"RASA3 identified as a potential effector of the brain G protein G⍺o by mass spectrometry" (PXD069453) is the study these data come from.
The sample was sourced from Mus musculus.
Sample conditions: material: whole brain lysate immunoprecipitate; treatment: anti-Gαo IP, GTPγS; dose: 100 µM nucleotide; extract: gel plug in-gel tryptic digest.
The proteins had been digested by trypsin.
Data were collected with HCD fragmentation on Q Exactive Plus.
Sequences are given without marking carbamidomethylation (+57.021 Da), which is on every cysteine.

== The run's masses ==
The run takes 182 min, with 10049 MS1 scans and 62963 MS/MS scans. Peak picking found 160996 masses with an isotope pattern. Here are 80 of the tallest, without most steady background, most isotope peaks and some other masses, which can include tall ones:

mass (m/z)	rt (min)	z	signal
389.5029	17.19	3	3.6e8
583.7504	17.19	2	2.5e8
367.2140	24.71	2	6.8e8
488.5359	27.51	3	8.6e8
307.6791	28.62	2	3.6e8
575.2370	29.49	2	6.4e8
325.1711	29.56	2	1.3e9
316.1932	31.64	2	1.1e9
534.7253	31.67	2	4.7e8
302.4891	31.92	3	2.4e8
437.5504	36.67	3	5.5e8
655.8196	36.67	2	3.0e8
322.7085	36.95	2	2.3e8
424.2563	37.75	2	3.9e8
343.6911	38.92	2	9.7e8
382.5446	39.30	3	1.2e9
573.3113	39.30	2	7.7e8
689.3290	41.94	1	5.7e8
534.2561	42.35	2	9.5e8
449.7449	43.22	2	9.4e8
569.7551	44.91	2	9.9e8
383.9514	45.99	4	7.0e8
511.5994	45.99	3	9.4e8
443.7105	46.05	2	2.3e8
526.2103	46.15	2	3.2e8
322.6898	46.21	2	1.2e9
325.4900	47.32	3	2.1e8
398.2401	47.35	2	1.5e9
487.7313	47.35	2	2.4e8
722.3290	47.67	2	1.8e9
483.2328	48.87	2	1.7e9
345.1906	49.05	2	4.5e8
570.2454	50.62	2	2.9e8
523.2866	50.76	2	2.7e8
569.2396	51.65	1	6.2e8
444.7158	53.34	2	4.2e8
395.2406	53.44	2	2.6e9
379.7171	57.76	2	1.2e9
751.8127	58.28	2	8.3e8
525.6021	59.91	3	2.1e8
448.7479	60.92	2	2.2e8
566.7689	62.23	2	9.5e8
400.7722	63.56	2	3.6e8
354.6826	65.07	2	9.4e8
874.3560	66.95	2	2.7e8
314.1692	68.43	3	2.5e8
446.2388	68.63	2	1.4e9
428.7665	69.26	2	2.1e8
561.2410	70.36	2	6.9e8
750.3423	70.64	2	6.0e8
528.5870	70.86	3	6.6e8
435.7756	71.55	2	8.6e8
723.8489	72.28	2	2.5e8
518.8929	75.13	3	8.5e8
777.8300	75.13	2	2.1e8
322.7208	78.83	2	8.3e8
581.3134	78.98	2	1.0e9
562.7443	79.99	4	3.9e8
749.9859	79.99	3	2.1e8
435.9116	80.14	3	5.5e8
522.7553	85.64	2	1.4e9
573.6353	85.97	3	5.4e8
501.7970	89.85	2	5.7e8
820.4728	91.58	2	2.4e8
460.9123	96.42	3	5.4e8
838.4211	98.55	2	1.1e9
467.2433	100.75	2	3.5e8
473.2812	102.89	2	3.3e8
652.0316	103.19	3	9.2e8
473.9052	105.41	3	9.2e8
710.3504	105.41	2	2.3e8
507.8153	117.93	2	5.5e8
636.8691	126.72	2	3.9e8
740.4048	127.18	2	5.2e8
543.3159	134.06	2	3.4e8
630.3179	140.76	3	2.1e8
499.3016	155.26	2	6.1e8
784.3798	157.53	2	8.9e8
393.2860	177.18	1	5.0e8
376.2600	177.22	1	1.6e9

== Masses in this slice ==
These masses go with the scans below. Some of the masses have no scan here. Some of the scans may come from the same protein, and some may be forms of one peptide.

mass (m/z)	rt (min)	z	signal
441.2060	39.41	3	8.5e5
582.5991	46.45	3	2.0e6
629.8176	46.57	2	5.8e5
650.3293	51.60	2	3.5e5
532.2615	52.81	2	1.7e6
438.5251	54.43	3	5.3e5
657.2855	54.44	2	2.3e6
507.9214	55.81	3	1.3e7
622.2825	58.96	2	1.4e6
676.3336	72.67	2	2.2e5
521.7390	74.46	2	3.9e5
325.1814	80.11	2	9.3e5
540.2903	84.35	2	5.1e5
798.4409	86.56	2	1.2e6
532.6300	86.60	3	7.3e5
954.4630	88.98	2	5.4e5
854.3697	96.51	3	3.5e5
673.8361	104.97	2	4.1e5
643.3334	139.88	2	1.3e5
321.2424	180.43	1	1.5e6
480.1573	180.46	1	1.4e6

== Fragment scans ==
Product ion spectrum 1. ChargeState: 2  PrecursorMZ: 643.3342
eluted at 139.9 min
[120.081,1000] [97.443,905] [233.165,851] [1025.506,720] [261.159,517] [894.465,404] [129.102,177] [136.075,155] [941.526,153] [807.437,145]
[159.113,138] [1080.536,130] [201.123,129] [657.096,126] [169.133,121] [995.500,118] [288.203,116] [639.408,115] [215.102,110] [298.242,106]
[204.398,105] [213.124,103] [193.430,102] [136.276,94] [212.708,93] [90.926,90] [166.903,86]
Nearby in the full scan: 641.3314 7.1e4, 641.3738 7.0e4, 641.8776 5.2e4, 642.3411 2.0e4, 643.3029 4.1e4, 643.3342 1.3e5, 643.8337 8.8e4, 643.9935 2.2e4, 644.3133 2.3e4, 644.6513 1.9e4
Hits: {"FLMSYLNEIR": "fairly confident"}
Peak identities: imm. F 120.081, imm. Y 136.075, a(2) 233.165, b(2) 261.159, y(2) 288.203, y(6) 807.437, y(7) 894.465, y(8) 1025.506

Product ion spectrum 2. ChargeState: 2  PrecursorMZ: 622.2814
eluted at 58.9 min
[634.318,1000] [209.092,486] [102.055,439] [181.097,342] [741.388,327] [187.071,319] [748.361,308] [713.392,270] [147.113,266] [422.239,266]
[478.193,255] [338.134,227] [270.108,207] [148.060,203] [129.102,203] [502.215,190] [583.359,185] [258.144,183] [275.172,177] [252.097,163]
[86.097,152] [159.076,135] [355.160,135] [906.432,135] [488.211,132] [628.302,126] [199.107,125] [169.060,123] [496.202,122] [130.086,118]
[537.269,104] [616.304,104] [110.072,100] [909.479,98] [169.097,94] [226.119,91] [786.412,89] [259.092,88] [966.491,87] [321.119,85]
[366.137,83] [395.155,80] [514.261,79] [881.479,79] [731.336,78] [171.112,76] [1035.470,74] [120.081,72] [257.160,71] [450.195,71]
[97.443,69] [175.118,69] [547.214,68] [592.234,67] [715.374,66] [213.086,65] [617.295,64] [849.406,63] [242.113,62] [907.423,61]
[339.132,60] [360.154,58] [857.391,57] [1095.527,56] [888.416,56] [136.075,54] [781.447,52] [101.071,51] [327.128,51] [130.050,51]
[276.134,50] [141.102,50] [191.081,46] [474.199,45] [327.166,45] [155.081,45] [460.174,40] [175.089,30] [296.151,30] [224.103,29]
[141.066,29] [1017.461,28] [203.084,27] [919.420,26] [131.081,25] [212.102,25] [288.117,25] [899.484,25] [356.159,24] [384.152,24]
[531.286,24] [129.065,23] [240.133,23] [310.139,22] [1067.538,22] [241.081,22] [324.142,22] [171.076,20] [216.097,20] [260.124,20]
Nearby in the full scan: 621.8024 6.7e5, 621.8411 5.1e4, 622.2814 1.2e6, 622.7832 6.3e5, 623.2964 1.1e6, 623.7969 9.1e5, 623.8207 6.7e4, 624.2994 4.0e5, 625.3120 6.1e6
Hits: {"[-17.0265]-QPEGTNPDFQK": "confident"}
Peak identities: imm. Q 101.071, imm. E 102.055, imm. F 120.081, y(1)-H2O 129.102, y(1)-NH3 130.086, internal-GT-CO 131.081, internal-GT-H2O 141.066, y(1) 147.113, internal-GT 159.076, internal-EG-H2O 169.060, a(2) 181.097, internal-EG 187.071, b(2)-H2O 191.081, b(2) 209.092, internal-NP 212.102, internal-PD 213.086, internal-TN 216.097, y(2)-H2O 257.160, y(2)-NH3 258.144, internal-EGT-H2O 270.108, y(2) 275.172, internal-FQ 276.134, internal-EGT 288.117, a(3) 310.139, internal-NPD 327.128, b(3) 338.134, internal-PDF 360.154, b(4) 395.155, y(3) 422.239, internal-NPDF 474.199, b(5)-H2O 478.193, internal-PDFQ 488.211, b(5) 496.202, y(4) 537.269, b(6)-H2O 592.234, y(5)-H2O 616.304, y(5)-NH3 617.295, y(5) 634.318, y(6)-NH3 731.336, y(6) 748.361, y(7) 849.406, y(8)-H2O 888.416, y(8) 906.432, y(9)-H2O 1017.461, y(9) 1035.470

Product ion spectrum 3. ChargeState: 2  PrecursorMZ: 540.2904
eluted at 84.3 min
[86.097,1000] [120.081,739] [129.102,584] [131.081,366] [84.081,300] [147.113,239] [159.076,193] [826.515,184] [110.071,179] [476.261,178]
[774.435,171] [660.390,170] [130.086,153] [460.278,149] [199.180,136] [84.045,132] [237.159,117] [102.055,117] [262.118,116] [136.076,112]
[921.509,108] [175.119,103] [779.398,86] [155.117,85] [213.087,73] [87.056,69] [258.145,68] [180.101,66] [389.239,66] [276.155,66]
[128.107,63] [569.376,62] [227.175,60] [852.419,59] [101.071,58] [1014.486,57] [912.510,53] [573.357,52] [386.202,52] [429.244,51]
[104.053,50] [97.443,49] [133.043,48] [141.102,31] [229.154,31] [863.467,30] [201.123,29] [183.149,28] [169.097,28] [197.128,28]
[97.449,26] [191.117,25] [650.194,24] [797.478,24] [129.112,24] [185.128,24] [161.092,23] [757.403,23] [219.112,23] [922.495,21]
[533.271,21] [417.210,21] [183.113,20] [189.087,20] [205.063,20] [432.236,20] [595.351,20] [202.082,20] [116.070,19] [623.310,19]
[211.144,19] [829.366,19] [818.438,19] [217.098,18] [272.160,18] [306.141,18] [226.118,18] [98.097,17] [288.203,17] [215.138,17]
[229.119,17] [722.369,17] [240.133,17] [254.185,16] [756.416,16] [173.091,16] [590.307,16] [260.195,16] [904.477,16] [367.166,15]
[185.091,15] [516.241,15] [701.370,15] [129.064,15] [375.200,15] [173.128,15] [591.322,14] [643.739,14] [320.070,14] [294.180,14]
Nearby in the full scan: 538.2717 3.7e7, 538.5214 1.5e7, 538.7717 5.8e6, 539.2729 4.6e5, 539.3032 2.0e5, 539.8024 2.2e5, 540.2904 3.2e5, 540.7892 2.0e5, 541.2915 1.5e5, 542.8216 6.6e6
Hits: {"SAFNSIAIEK": "confident"}
Peak identities: imm. E-H2O 84.045, imm. K-NH3 84.081, imm. L/I 86.097, imm. N 87.056, imm. E 102.055, imm. F 120.081, y(1)-H2O 129.102, y(1)-NH3 130.086, a(2) 131.081, y(1) 147.113, b(2) 159.076, internal-SI-CO 173.128, internal-SI-H2O 183.113, internal-IA 185.128, internal-AF-CO 191.117, internal-SI 201.123, internal-NS 202.082, internal-AF 219.112, y(2)-H2O 258.145, internal-FN 262.118, internal-SIA 272.160, y(2) 276.155, b(3) 306.141, internal-NSIA 386.202, y(3) 389.239, y(4) 460.278, y(5) 573.357, y(6) 660.390, y(7)-H2O 756.416, y(7)-NH3 757.403, y(7) 774.435, y(8)-NH3 904.477, y(8) 921.509

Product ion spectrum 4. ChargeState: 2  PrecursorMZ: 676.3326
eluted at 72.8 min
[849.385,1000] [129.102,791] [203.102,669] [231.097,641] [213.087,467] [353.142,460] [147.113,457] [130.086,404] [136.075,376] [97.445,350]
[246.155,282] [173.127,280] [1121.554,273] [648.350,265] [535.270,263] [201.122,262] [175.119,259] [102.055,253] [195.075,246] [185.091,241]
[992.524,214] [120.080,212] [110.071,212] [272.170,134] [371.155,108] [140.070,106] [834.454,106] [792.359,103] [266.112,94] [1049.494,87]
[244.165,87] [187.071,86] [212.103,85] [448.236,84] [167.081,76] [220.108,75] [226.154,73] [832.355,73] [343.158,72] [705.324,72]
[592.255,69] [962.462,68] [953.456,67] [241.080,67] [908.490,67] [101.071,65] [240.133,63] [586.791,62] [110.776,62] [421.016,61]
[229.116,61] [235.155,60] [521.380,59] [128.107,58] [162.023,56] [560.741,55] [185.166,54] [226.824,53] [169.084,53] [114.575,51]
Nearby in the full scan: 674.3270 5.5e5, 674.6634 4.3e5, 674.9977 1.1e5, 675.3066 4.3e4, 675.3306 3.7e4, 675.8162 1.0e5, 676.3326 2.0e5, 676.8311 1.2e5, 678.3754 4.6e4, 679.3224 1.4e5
Hits: {"TEEGTSVLSSVDK": "confident"}
Peak identities: imm. E 102.055, y(1)-H2O 129.102, y(1)-NH3 130.086, y(1) 147.113, a(2) 203.102, b(2)-H2O 213.087, b(2) 231.097, y(4) 448.236, y(5) 535.270, y(6) 648.350, y(8) 834.454, y(10) 992.524, y(11) 1121.554

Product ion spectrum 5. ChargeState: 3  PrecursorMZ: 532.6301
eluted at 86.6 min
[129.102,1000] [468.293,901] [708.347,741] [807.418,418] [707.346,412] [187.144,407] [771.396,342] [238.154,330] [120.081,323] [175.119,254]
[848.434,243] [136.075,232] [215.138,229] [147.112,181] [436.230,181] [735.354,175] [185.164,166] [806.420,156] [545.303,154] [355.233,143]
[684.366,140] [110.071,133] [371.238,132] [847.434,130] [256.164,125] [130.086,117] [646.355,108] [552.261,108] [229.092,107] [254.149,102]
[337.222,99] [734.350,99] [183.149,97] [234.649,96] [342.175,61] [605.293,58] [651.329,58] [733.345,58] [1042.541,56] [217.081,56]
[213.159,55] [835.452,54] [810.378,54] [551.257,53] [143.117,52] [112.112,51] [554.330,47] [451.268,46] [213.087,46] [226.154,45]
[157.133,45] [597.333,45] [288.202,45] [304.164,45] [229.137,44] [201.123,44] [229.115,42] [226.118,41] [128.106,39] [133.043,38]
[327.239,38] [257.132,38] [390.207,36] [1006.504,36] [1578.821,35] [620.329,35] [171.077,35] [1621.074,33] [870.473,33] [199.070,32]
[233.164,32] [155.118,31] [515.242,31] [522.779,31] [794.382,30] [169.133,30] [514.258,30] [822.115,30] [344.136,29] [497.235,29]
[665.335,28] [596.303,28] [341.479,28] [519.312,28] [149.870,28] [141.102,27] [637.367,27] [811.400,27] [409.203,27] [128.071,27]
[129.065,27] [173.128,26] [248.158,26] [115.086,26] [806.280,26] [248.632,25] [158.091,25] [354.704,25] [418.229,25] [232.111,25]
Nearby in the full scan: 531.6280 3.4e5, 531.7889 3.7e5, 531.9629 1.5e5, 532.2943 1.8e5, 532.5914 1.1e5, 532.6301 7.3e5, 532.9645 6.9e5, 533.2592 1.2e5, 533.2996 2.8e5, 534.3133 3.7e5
Hits: {"VINNITAVSSEPPVR": "confident"}
Peak identities: y(1)-NH3 158.091, y(1) 175.119, a(2) 185.164, b(2) 213.159, y(4)^2 234.649, internal-INN 342.175, y(3) 371.238, y(4)-NH3 451.268, y(4) 468.293, b(5) 554.330, y(5) 597.333, b(6)-H2O 637.367, y(6) 684.366, y(7) 771.396, y(8) 870.473, y(10) 1042.541

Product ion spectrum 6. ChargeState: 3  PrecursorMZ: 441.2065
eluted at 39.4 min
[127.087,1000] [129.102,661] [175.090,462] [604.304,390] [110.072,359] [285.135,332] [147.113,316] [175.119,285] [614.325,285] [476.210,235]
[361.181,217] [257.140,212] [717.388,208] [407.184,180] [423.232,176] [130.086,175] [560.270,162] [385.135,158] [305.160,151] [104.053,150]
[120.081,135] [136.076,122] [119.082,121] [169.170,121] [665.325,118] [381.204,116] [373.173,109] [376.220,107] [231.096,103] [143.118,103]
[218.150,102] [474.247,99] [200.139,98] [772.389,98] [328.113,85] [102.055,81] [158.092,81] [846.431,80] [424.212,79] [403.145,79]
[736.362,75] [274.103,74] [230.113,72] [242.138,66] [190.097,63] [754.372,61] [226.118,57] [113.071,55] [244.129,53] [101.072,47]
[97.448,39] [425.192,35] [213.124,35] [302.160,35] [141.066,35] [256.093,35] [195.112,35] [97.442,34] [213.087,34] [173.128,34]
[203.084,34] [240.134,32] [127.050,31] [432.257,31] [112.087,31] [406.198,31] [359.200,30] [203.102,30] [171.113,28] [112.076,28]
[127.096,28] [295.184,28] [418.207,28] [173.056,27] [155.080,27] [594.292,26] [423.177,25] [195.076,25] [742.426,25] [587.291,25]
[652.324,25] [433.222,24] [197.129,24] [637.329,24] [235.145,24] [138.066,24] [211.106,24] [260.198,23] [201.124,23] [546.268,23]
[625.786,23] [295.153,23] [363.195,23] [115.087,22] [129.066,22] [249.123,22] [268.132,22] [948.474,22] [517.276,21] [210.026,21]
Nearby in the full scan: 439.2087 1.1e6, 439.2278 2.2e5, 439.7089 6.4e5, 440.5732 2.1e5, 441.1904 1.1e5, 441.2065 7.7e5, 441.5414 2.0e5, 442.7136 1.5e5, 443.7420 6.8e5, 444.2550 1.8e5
Hits: {"AMGDTEIKDGER": "confident"}
Peak identities: imm. E 102.055, imm. M 104.053, imm. R-NH3 112.087, y(1)-NH3 158.092, a(2) 175.090, y(1) 175.119, b(2) 203.084, internal-GDT-H2O 256.093, internal-GDT 274.103, y(6)^2 359.200, y(3) 361.181, internal-GDTE 403.145, y(8)^2 474.247, y(4) 476.210, y(10)^2 560.270, y(5) 604.304, y(11)^2 625.786, y(6) 717.388, y(7) 846.431

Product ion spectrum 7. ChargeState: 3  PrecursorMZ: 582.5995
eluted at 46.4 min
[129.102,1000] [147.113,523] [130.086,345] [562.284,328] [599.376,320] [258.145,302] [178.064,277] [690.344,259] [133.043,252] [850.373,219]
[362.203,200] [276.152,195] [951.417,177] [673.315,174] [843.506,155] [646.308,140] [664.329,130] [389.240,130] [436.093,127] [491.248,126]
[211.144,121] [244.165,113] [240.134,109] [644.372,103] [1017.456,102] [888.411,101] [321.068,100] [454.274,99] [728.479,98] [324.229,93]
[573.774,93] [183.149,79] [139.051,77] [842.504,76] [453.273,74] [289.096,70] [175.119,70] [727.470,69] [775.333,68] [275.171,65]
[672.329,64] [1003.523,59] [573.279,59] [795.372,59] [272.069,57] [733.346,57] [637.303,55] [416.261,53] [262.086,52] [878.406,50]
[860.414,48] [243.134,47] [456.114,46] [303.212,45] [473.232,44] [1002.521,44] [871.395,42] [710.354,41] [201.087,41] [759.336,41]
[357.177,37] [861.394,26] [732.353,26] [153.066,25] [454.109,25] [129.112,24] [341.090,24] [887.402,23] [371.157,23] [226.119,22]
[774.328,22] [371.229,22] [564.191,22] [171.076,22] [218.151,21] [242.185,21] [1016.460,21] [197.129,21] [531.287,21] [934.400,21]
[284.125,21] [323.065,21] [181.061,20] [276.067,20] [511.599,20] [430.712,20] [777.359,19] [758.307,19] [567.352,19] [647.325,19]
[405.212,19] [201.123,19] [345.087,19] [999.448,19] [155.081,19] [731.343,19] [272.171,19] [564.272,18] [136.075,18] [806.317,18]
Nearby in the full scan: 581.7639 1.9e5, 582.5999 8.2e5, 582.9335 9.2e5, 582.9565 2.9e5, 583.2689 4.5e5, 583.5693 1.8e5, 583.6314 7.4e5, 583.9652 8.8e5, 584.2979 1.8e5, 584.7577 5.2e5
Hits: {"FKEASTMTCQAESGAK": "confident"}
Peak identities: y(1)-H2O 129.102, y(1)-NH3 130.086, imm. C(cam) 133.043, y(1) 147.113, y(2)-NH3 201.123, y(2) 218.151, y(3)-NH3 258.145, y(3) 275.171, y(4) 362.203, b(3) 405.212, y(5)-H2O 473.232, y(5) 491.248, y(6) 562.284, b(6) 664.329, y(7)-H2O 672.329, y(7)-NH3 673.315, y(7) 690.344, b(7)-H2O 777.359, b(7) 795.372, y(8) 850.373, b(8)-H2O 878.406, y(9)-NH3 934.400, y(9) 951.417

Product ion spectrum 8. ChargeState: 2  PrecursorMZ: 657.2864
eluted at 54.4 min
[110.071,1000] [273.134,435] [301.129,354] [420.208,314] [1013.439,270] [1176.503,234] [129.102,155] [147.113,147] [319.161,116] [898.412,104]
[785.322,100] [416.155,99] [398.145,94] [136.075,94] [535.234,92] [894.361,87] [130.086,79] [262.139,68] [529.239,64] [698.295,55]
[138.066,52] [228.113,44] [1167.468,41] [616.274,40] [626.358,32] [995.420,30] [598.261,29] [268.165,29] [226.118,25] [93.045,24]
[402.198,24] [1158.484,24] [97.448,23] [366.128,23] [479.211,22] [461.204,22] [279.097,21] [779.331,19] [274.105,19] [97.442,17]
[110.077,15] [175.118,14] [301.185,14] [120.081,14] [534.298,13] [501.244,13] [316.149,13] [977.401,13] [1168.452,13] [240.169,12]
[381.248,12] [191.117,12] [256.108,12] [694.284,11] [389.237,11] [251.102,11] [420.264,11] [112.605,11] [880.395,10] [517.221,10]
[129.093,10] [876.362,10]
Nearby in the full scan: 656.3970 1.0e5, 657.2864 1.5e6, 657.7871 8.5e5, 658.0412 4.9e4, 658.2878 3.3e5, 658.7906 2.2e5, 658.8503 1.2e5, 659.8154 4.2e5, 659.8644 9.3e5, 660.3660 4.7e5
Hits: {"HYDLSYDTGDK": "confident"}
Peak identities: imm. H 110.071, y(1)-H2O 129.102, y(1)-NH3 130.086, imm. Y 136.075, y(1) 147.113, internal-SY 251.102, y(2) 262.139, a(2) 273.134, internal-DTG 274.105, internal-YD 279.097, b(2) 301.129, internal-DLS 316.149, y(3) 319.161, internal-SYD 366.128, b(3)-H2O 398.145, y(4)-H2O 402.198, b(3) 416.155, y(4) 420.208, internal-YDLS 479.211, a(4) 501.244, y(5)-H2O 517.221, b(4) 529.239, y(5) 535.234, b(5)-H2O 598.261, b(5) 616.274, y(6) 698.295, b(6) 779.331, y(7) 785.322, y(8)-H2O 880.395, b(7) 894.361, y(8) 898.412, b(8)-H2O 977.401, y(9) 1013.439, y(10)-H2O 1158.484, y(10) 1176.503

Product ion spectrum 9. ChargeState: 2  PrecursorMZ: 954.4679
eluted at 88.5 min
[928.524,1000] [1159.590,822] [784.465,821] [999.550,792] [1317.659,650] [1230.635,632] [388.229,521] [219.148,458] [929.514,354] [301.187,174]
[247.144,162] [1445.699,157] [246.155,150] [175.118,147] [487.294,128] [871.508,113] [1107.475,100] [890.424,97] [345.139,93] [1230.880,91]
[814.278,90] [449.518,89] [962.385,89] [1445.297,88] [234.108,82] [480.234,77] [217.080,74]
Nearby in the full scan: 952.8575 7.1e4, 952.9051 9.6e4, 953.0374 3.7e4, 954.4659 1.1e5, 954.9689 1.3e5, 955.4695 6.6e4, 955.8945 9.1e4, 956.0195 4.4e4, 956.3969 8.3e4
Hits: {"FVTDQSACAGSPSLVAAAR": "confident"}
Peak identities: y(1) 175.118, internal-TD 217.080, a(2) 219.148, y(2) 246.155, b(2) 247.144, internal-TDQ 345.139, y(4) 388.229, y(5) 487.294, y(8) 784.465, y(9) 871.508, y(10) 928.524, b(9)-H2O 962.385, y(11) 999.550, y(12) 1159.590, y(13) 1230.635, y(14) 1317.659, y(15) 1445.699

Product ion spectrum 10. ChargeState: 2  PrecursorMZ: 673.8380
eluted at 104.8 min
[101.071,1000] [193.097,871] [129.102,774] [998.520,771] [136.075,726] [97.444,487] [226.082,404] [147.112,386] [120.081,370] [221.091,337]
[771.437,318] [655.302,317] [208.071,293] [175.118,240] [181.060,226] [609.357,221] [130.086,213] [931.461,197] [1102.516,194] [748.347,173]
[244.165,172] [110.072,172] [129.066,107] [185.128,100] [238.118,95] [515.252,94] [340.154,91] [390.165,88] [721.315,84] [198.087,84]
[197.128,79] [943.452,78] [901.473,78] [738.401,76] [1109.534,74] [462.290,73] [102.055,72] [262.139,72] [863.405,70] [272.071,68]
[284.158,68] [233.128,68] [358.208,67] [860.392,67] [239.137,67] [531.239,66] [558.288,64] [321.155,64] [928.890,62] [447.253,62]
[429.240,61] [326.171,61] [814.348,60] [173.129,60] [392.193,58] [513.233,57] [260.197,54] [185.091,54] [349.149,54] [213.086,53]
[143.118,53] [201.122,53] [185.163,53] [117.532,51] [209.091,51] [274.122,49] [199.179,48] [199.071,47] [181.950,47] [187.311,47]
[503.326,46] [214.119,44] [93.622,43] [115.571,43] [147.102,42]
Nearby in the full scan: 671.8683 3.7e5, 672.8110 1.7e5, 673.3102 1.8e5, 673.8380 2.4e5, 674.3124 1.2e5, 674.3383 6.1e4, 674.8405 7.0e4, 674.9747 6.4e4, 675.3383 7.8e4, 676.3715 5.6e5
Hits: {"GYQPYEFTTLK": "confident"}
Peak identities: imm. Q 101.071, imm. E 102.055, imm. F 120.081, y(1)-H2O 129.102, y(1)-NH3 130.086, imm. Y 136.075, y(1) 147.112, a(2) 193.097, b(2) 221.091, y(2) 260.197, a(3) 321.155, b(3) 349.149, internal-PYE 390.165, y(4) 462.290, y(5) 609.357, y(6) 738.401, y(8) 998.520

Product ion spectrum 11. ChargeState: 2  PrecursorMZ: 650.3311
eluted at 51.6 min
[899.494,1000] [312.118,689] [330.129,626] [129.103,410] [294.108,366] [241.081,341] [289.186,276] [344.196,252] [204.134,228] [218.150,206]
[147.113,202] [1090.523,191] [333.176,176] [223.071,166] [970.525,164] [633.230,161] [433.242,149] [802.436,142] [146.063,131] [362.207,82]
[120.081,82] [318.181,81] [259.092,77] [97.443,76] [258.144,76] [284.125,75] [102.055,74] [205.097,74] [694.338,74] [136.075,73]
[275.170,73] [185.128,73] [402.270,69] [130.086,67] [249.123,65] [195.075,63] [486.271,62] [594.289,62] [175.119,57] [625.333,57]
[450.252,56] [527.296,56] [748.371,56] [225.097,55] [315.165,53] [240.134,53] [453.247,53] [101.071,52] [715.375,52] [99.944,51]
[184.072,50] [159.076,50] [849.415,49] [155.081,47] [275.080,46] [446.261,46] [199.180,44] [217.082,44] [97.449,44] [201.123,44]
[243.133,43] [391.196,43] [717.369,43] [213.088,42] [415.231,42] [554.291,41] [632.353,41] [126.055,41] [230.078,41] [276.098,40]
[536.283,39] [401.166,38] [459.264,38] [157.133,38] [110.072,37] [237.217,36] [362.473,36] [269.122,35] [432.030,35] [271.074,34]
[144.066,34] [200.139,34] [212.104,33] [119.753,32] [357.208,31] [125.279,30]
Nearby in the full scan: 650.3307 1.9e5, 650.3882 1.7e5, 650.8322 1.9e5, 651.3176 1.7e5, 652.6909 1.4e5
Hits: {"[+42.0106]-ESAAPGLNATAQK": "fairly confident"}
Peak identities: imm. Q 101.071, imm. E 102.055, y(1)-H2O 129.103, y(1)-NH3 130.086, a(1) 144.066, y(1) 147.113, internal-AAP 240.134, b(2)-H2O 241.081, y(2)-NH3 258.144, b(2) 259.092, y(2) 275.170, b(3)-H2O 312.118, b(3) 330.129, b(4) 401.166, y(9)^2 450.252, internal-PGLNA 453.247, internal-PGLNAT 554.291, y(8) 802.436, y(9) 899.494, y(10) 970.525

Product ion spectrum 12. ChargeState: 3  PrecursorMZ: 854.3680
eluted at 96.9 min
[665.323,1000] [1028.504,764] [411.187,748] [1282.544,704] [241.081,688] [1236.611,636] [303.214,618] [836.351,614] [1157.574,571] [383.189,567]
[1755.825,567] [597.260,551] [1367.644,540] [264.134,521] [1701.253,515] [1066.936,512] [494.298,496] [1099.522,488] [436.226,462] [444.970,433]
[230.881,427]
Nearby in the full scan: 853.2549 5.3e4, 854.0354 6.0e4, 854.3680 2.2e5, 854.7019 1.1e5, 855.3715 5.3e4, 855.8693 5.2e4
Hits: {"EEGLM[+15.9949]QSCNQMHASYLFQQDK at M+1": "leaning", "EEGLMQSCNQM[+15.9949]HASYLFQQDK at M+1": "doubtful", "EEGLM[+15.9949]QSCN[+0.9840]QMHASYLFQQDK": "doubtful"}
Peak identities, assuming the first: b(2)-H2O 241.081, b(4)-H2O 411.187, y(5) 665.323, y(8) 1028.504, y(9) 1099.522, y(10) 1236.611, y(11) 1367.644

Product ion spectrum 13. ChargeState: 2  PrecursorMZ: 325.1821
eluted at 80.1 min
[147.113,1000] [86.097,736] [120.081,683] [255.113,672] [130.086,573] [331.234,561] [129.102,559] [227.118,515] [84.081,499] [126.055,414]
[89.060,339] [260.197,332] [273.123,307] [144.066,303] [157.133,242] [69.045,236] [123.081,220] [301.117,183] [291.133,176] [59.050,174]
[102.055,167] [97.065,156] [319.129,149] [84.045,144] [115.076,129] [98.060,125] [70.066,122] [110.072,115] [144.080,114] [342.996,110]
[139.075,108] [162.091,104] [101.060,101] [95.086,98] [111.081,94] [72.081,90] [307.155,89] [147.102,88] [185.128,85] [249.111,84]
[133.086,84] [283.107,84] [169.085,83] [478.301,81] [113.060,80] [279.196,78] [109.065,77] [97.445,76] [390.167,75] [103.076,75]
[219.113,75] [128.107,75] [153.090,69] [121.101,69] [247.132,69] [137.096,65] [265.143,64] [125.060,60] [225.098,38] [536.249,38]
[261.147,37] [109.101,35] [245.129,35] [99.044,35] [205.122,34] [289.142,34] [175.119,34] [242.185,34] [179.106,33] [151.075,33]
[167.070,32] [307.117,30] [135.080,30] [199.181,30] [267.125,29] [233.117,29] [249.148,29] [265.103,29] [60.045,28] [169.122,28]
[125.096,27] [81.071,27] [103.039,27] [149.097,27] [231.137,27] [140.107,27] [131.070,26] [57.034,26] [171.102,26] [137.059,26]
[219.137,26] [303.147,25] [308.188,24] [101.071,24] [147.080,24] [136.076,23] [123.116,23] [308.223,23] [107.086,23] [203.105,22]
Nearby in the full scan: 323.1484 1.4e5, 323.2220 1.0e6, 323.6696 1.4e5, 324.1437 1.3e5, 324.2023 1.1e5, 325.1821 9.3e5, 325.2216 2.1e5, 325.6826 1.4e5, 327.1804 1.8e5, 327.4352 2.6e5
Hits: unknown

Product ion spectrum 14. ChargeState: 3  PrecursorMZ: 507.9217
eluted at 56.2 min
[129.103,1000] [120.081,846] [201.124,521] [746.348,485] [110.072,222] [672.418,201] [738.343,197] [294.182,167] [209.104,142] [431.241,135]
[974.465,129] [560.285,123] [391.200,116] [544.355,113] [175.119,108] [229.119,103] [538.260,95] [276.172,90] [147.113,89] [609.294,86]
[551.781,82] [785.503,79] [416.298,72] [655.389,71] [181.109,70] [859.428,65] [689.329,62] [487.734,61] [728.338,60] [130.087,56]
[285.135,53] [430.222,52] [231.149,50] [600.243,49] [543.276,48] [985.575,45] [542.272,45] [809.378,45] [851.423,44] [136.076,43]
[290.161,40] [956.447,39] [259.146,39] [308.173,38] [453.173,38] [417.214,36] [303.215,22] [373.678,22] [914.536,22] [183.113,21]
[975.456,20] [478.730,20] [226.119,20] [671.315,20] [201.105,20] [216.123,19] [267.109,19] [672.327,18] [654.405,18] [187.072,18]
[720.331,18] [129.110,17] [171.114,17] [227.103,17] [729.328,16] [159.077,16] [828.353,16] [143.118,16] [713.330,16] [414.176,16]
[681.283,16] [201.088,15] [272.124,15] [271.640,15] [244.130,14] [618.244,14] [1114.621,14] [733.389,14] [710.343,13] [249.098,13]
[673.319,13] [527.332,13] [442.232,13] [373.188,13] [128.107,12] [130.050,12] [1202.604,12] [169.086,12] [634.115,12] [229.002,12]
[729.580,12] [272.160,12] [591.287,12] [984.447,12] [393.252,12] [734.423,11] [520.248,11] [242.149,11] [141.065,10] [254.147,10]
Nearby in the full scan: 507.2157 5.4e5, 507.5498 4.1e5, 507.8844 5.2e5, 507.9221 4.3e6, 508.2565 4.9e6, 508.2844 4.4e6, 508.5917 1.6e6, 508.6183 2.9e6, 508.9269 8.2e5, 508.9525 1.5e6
Hits: {"ASLASLDSNPSTTEK at M+1": "doubtful"}
Peak identities: y(1)-H2O 129.103, y(1)-NH3 130.087, b(2)-H2O 141.065, y(1) 147.113, b(2) 159.077, b(3)-H2O 254.147, b(3) 272.160, b(5) 430.222, y(13)-NH3^2 673.319, b(9) 859.428

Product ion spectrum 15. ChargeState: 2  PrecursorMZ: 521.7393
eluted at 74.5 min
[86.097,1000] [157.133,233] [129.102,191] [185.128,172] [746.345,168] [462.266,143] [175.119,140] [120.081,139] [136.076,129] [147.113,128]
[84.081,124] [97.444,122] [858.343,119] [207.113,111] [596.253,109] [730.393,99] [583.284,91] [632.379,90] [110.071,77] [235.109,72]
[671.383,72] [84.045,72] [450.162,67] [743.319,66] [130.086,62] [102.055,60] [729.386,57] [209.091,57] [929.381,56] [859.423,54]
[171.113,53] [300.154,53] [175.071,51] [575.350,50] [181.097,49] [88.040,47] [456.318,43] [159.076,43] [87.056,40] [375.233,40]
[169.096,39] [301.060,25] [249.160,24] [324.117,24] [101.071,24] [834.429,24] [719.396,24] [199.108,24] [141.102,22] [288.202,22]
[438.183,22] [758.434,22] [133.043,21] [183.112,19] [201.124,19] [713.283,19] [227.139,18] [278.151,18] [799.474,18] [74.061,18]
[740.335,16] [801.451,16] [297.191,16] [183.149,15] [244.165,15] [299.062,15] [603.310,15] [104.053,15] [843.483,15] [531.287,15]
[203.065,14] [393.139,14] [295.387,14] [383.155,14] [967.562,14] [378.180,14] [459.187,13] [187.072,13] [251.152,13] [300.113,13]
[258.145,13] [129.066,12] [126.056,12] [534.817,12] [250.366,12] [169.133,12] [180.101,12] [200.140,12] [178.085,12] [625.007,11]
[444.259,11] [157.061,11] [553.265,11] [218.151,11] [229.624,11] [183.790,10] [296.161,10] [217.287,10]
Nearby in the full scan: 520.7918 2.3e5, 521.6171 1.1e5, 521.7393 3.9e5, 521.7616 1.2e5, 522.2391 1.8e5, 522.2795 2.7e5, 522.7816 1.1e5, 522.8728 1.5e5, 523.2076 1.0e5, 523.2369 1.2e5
Hits: {"LADFGTCMK": "confident"}
Peak identities: imm. T 74.061, imm. K-NH3 84.081, imm. L/I 86.097, imm. D 88.040, imm. M 104.053, imm. F 120.081, y(1)-H2O 129.102, y(1)-NH3 130.086, imm. C(cam) 133.043, y(1) 147.113, a(2) 157.133, b(2) 185.128, y(2) 278.151, b(3) 300.154, y(3) 438.183, y(5) 596.253, y(6) 743.319, y(7) 858.343, y(8) 929.381

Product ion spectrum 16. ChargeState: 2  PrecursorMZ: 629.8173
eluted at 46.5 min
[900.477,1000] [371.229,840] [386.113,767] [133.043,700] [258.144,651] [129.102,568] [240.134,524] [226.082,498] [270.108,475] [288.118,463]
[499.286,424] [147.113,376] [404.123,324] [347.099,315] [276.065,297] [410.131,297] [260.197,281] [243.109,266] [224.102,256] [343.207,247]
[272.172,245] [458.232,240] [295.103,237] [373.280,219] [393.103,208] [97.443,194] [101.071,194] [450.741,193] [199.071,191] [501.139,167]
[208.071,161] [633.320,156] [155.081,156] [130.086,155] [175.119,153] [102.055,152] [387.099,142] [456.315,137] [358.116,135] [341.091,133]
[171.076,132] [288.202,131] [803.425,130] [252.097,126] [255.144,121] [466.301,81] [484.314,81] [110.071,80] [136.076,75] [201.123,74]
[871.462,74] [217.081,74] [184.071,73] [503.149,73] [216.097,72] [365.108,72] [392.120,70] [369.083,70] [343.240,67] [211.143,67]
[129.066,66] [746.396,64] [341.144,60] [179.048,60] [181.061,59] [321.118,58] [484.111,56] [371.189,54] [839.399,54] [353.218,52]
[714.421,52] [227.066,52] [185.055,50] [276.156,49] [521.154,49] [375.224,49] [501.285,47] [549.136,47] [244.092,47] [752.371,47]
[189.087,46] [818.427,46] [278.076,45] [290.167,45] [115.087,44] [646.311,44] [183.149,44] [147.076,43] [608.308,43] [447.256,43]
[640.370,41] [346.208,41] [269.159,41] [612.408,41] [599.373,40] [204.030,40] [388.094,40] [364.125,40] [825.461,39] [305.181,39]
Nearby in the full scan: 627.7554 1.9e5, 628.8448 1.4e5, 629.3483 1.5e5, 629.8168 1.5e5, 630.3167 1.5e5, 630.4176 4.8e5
Hits: {"ESAAPGLN[+0.9840]ATAQK": "fairly confident"}
Peak identities: imm. Q 101.071, a(1) 102.055, y(1)-H2O 129.102, y(1)-NH3 130.086, y(1) 147.113, a(2) 189.087, b(2)-H2O 199.071, b(2) 217.081, internal-AAP 240.134, y(2)-NH3 258.144, b(3)-H2O 270.108, b(3) 288.118, b(4)-H2O 341.144, y(3) 346.208, y(4) 447.256, y(9)^2 450.741, b(7)-H2O 608.308, y(6) 633.320, y(7) 746.396, y(8) 803.425, y(9) 900.477

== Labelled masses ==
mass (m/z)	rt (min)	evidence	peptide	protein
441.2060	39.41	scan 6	AMGDTEIKDGER	Copb2
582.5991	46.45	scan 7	FKEASTMTCQAESGAK	Gprin3
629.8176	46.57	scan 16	ESAAPGLN[+0.9840]ATAQK	Gprin3
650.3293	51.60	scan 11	[+42.0106]-ESAAPGLNATAQK	Gprin3
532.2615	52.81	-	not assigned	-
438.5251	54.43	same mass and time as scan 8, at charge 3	HYDLSYDTGDK	Gad2
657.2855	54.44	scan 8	HYDLSYDTGDK	Gad2
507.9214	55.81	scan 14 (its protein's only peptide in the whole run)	ASLASLDSNPSTTEK at M+1 (only a guess)	Dock10, if the peptide is right (rests on one peptide)
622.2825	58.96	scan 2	[-17.0265]-QPEGTNPDFQK	Gprin3
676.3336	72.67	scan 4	TEEGTSVLSSVDK	Ica1
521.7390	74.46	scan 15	LADFGTCMK	Rock2 (or a close relative)
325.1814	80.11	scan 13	not assigned	-
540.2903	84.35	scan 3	SAFNSIAIEK	Osbpl6
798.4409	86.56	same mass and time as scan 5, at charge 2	VINNITAVSSEPPVR	Gprin3
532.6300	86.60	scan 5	VINNITAVSSEPPVR	Gprin3
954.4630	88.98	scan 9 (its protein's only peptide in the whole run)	FVTDQSACAGSPSLVAAAR	Plppr2 (rests on one peptide)
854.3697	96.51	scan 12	EEGLM[+15.9949]QSCNQMHASYLFQQDK at M+1 (modification uncertain)	Gad2
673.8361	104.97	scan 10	GYQPYEFTTLK	Ica1
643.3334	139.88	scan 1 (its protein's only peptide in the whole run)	FLMSYLNEIR	Tgfbrap1 (rests on one peptide)
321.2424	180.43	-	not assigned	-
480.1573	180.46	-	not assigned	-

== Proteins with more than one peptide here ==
- Scans 2, 5, 7, 11 and 16: 4 peptides of G protein-regulated inducer of neurite outgrowth 3 (Gprin3, Q8BWS5). These scans cover residues 105-117, 218-232, 286-301 and 443-453 of its 763 residues.
- Scans 4 and 10: 2 peptides of Islet cell autoantigen 1 (Ica1, P97411). These scans cover residues 257-267 and 315-327 of its 478 residues.
- Scans 8 and 12: 2 peptides of Glutamate decarboxylase 2 (Gad2, P48320). These scans cover residues 411-442 of its 585 residues.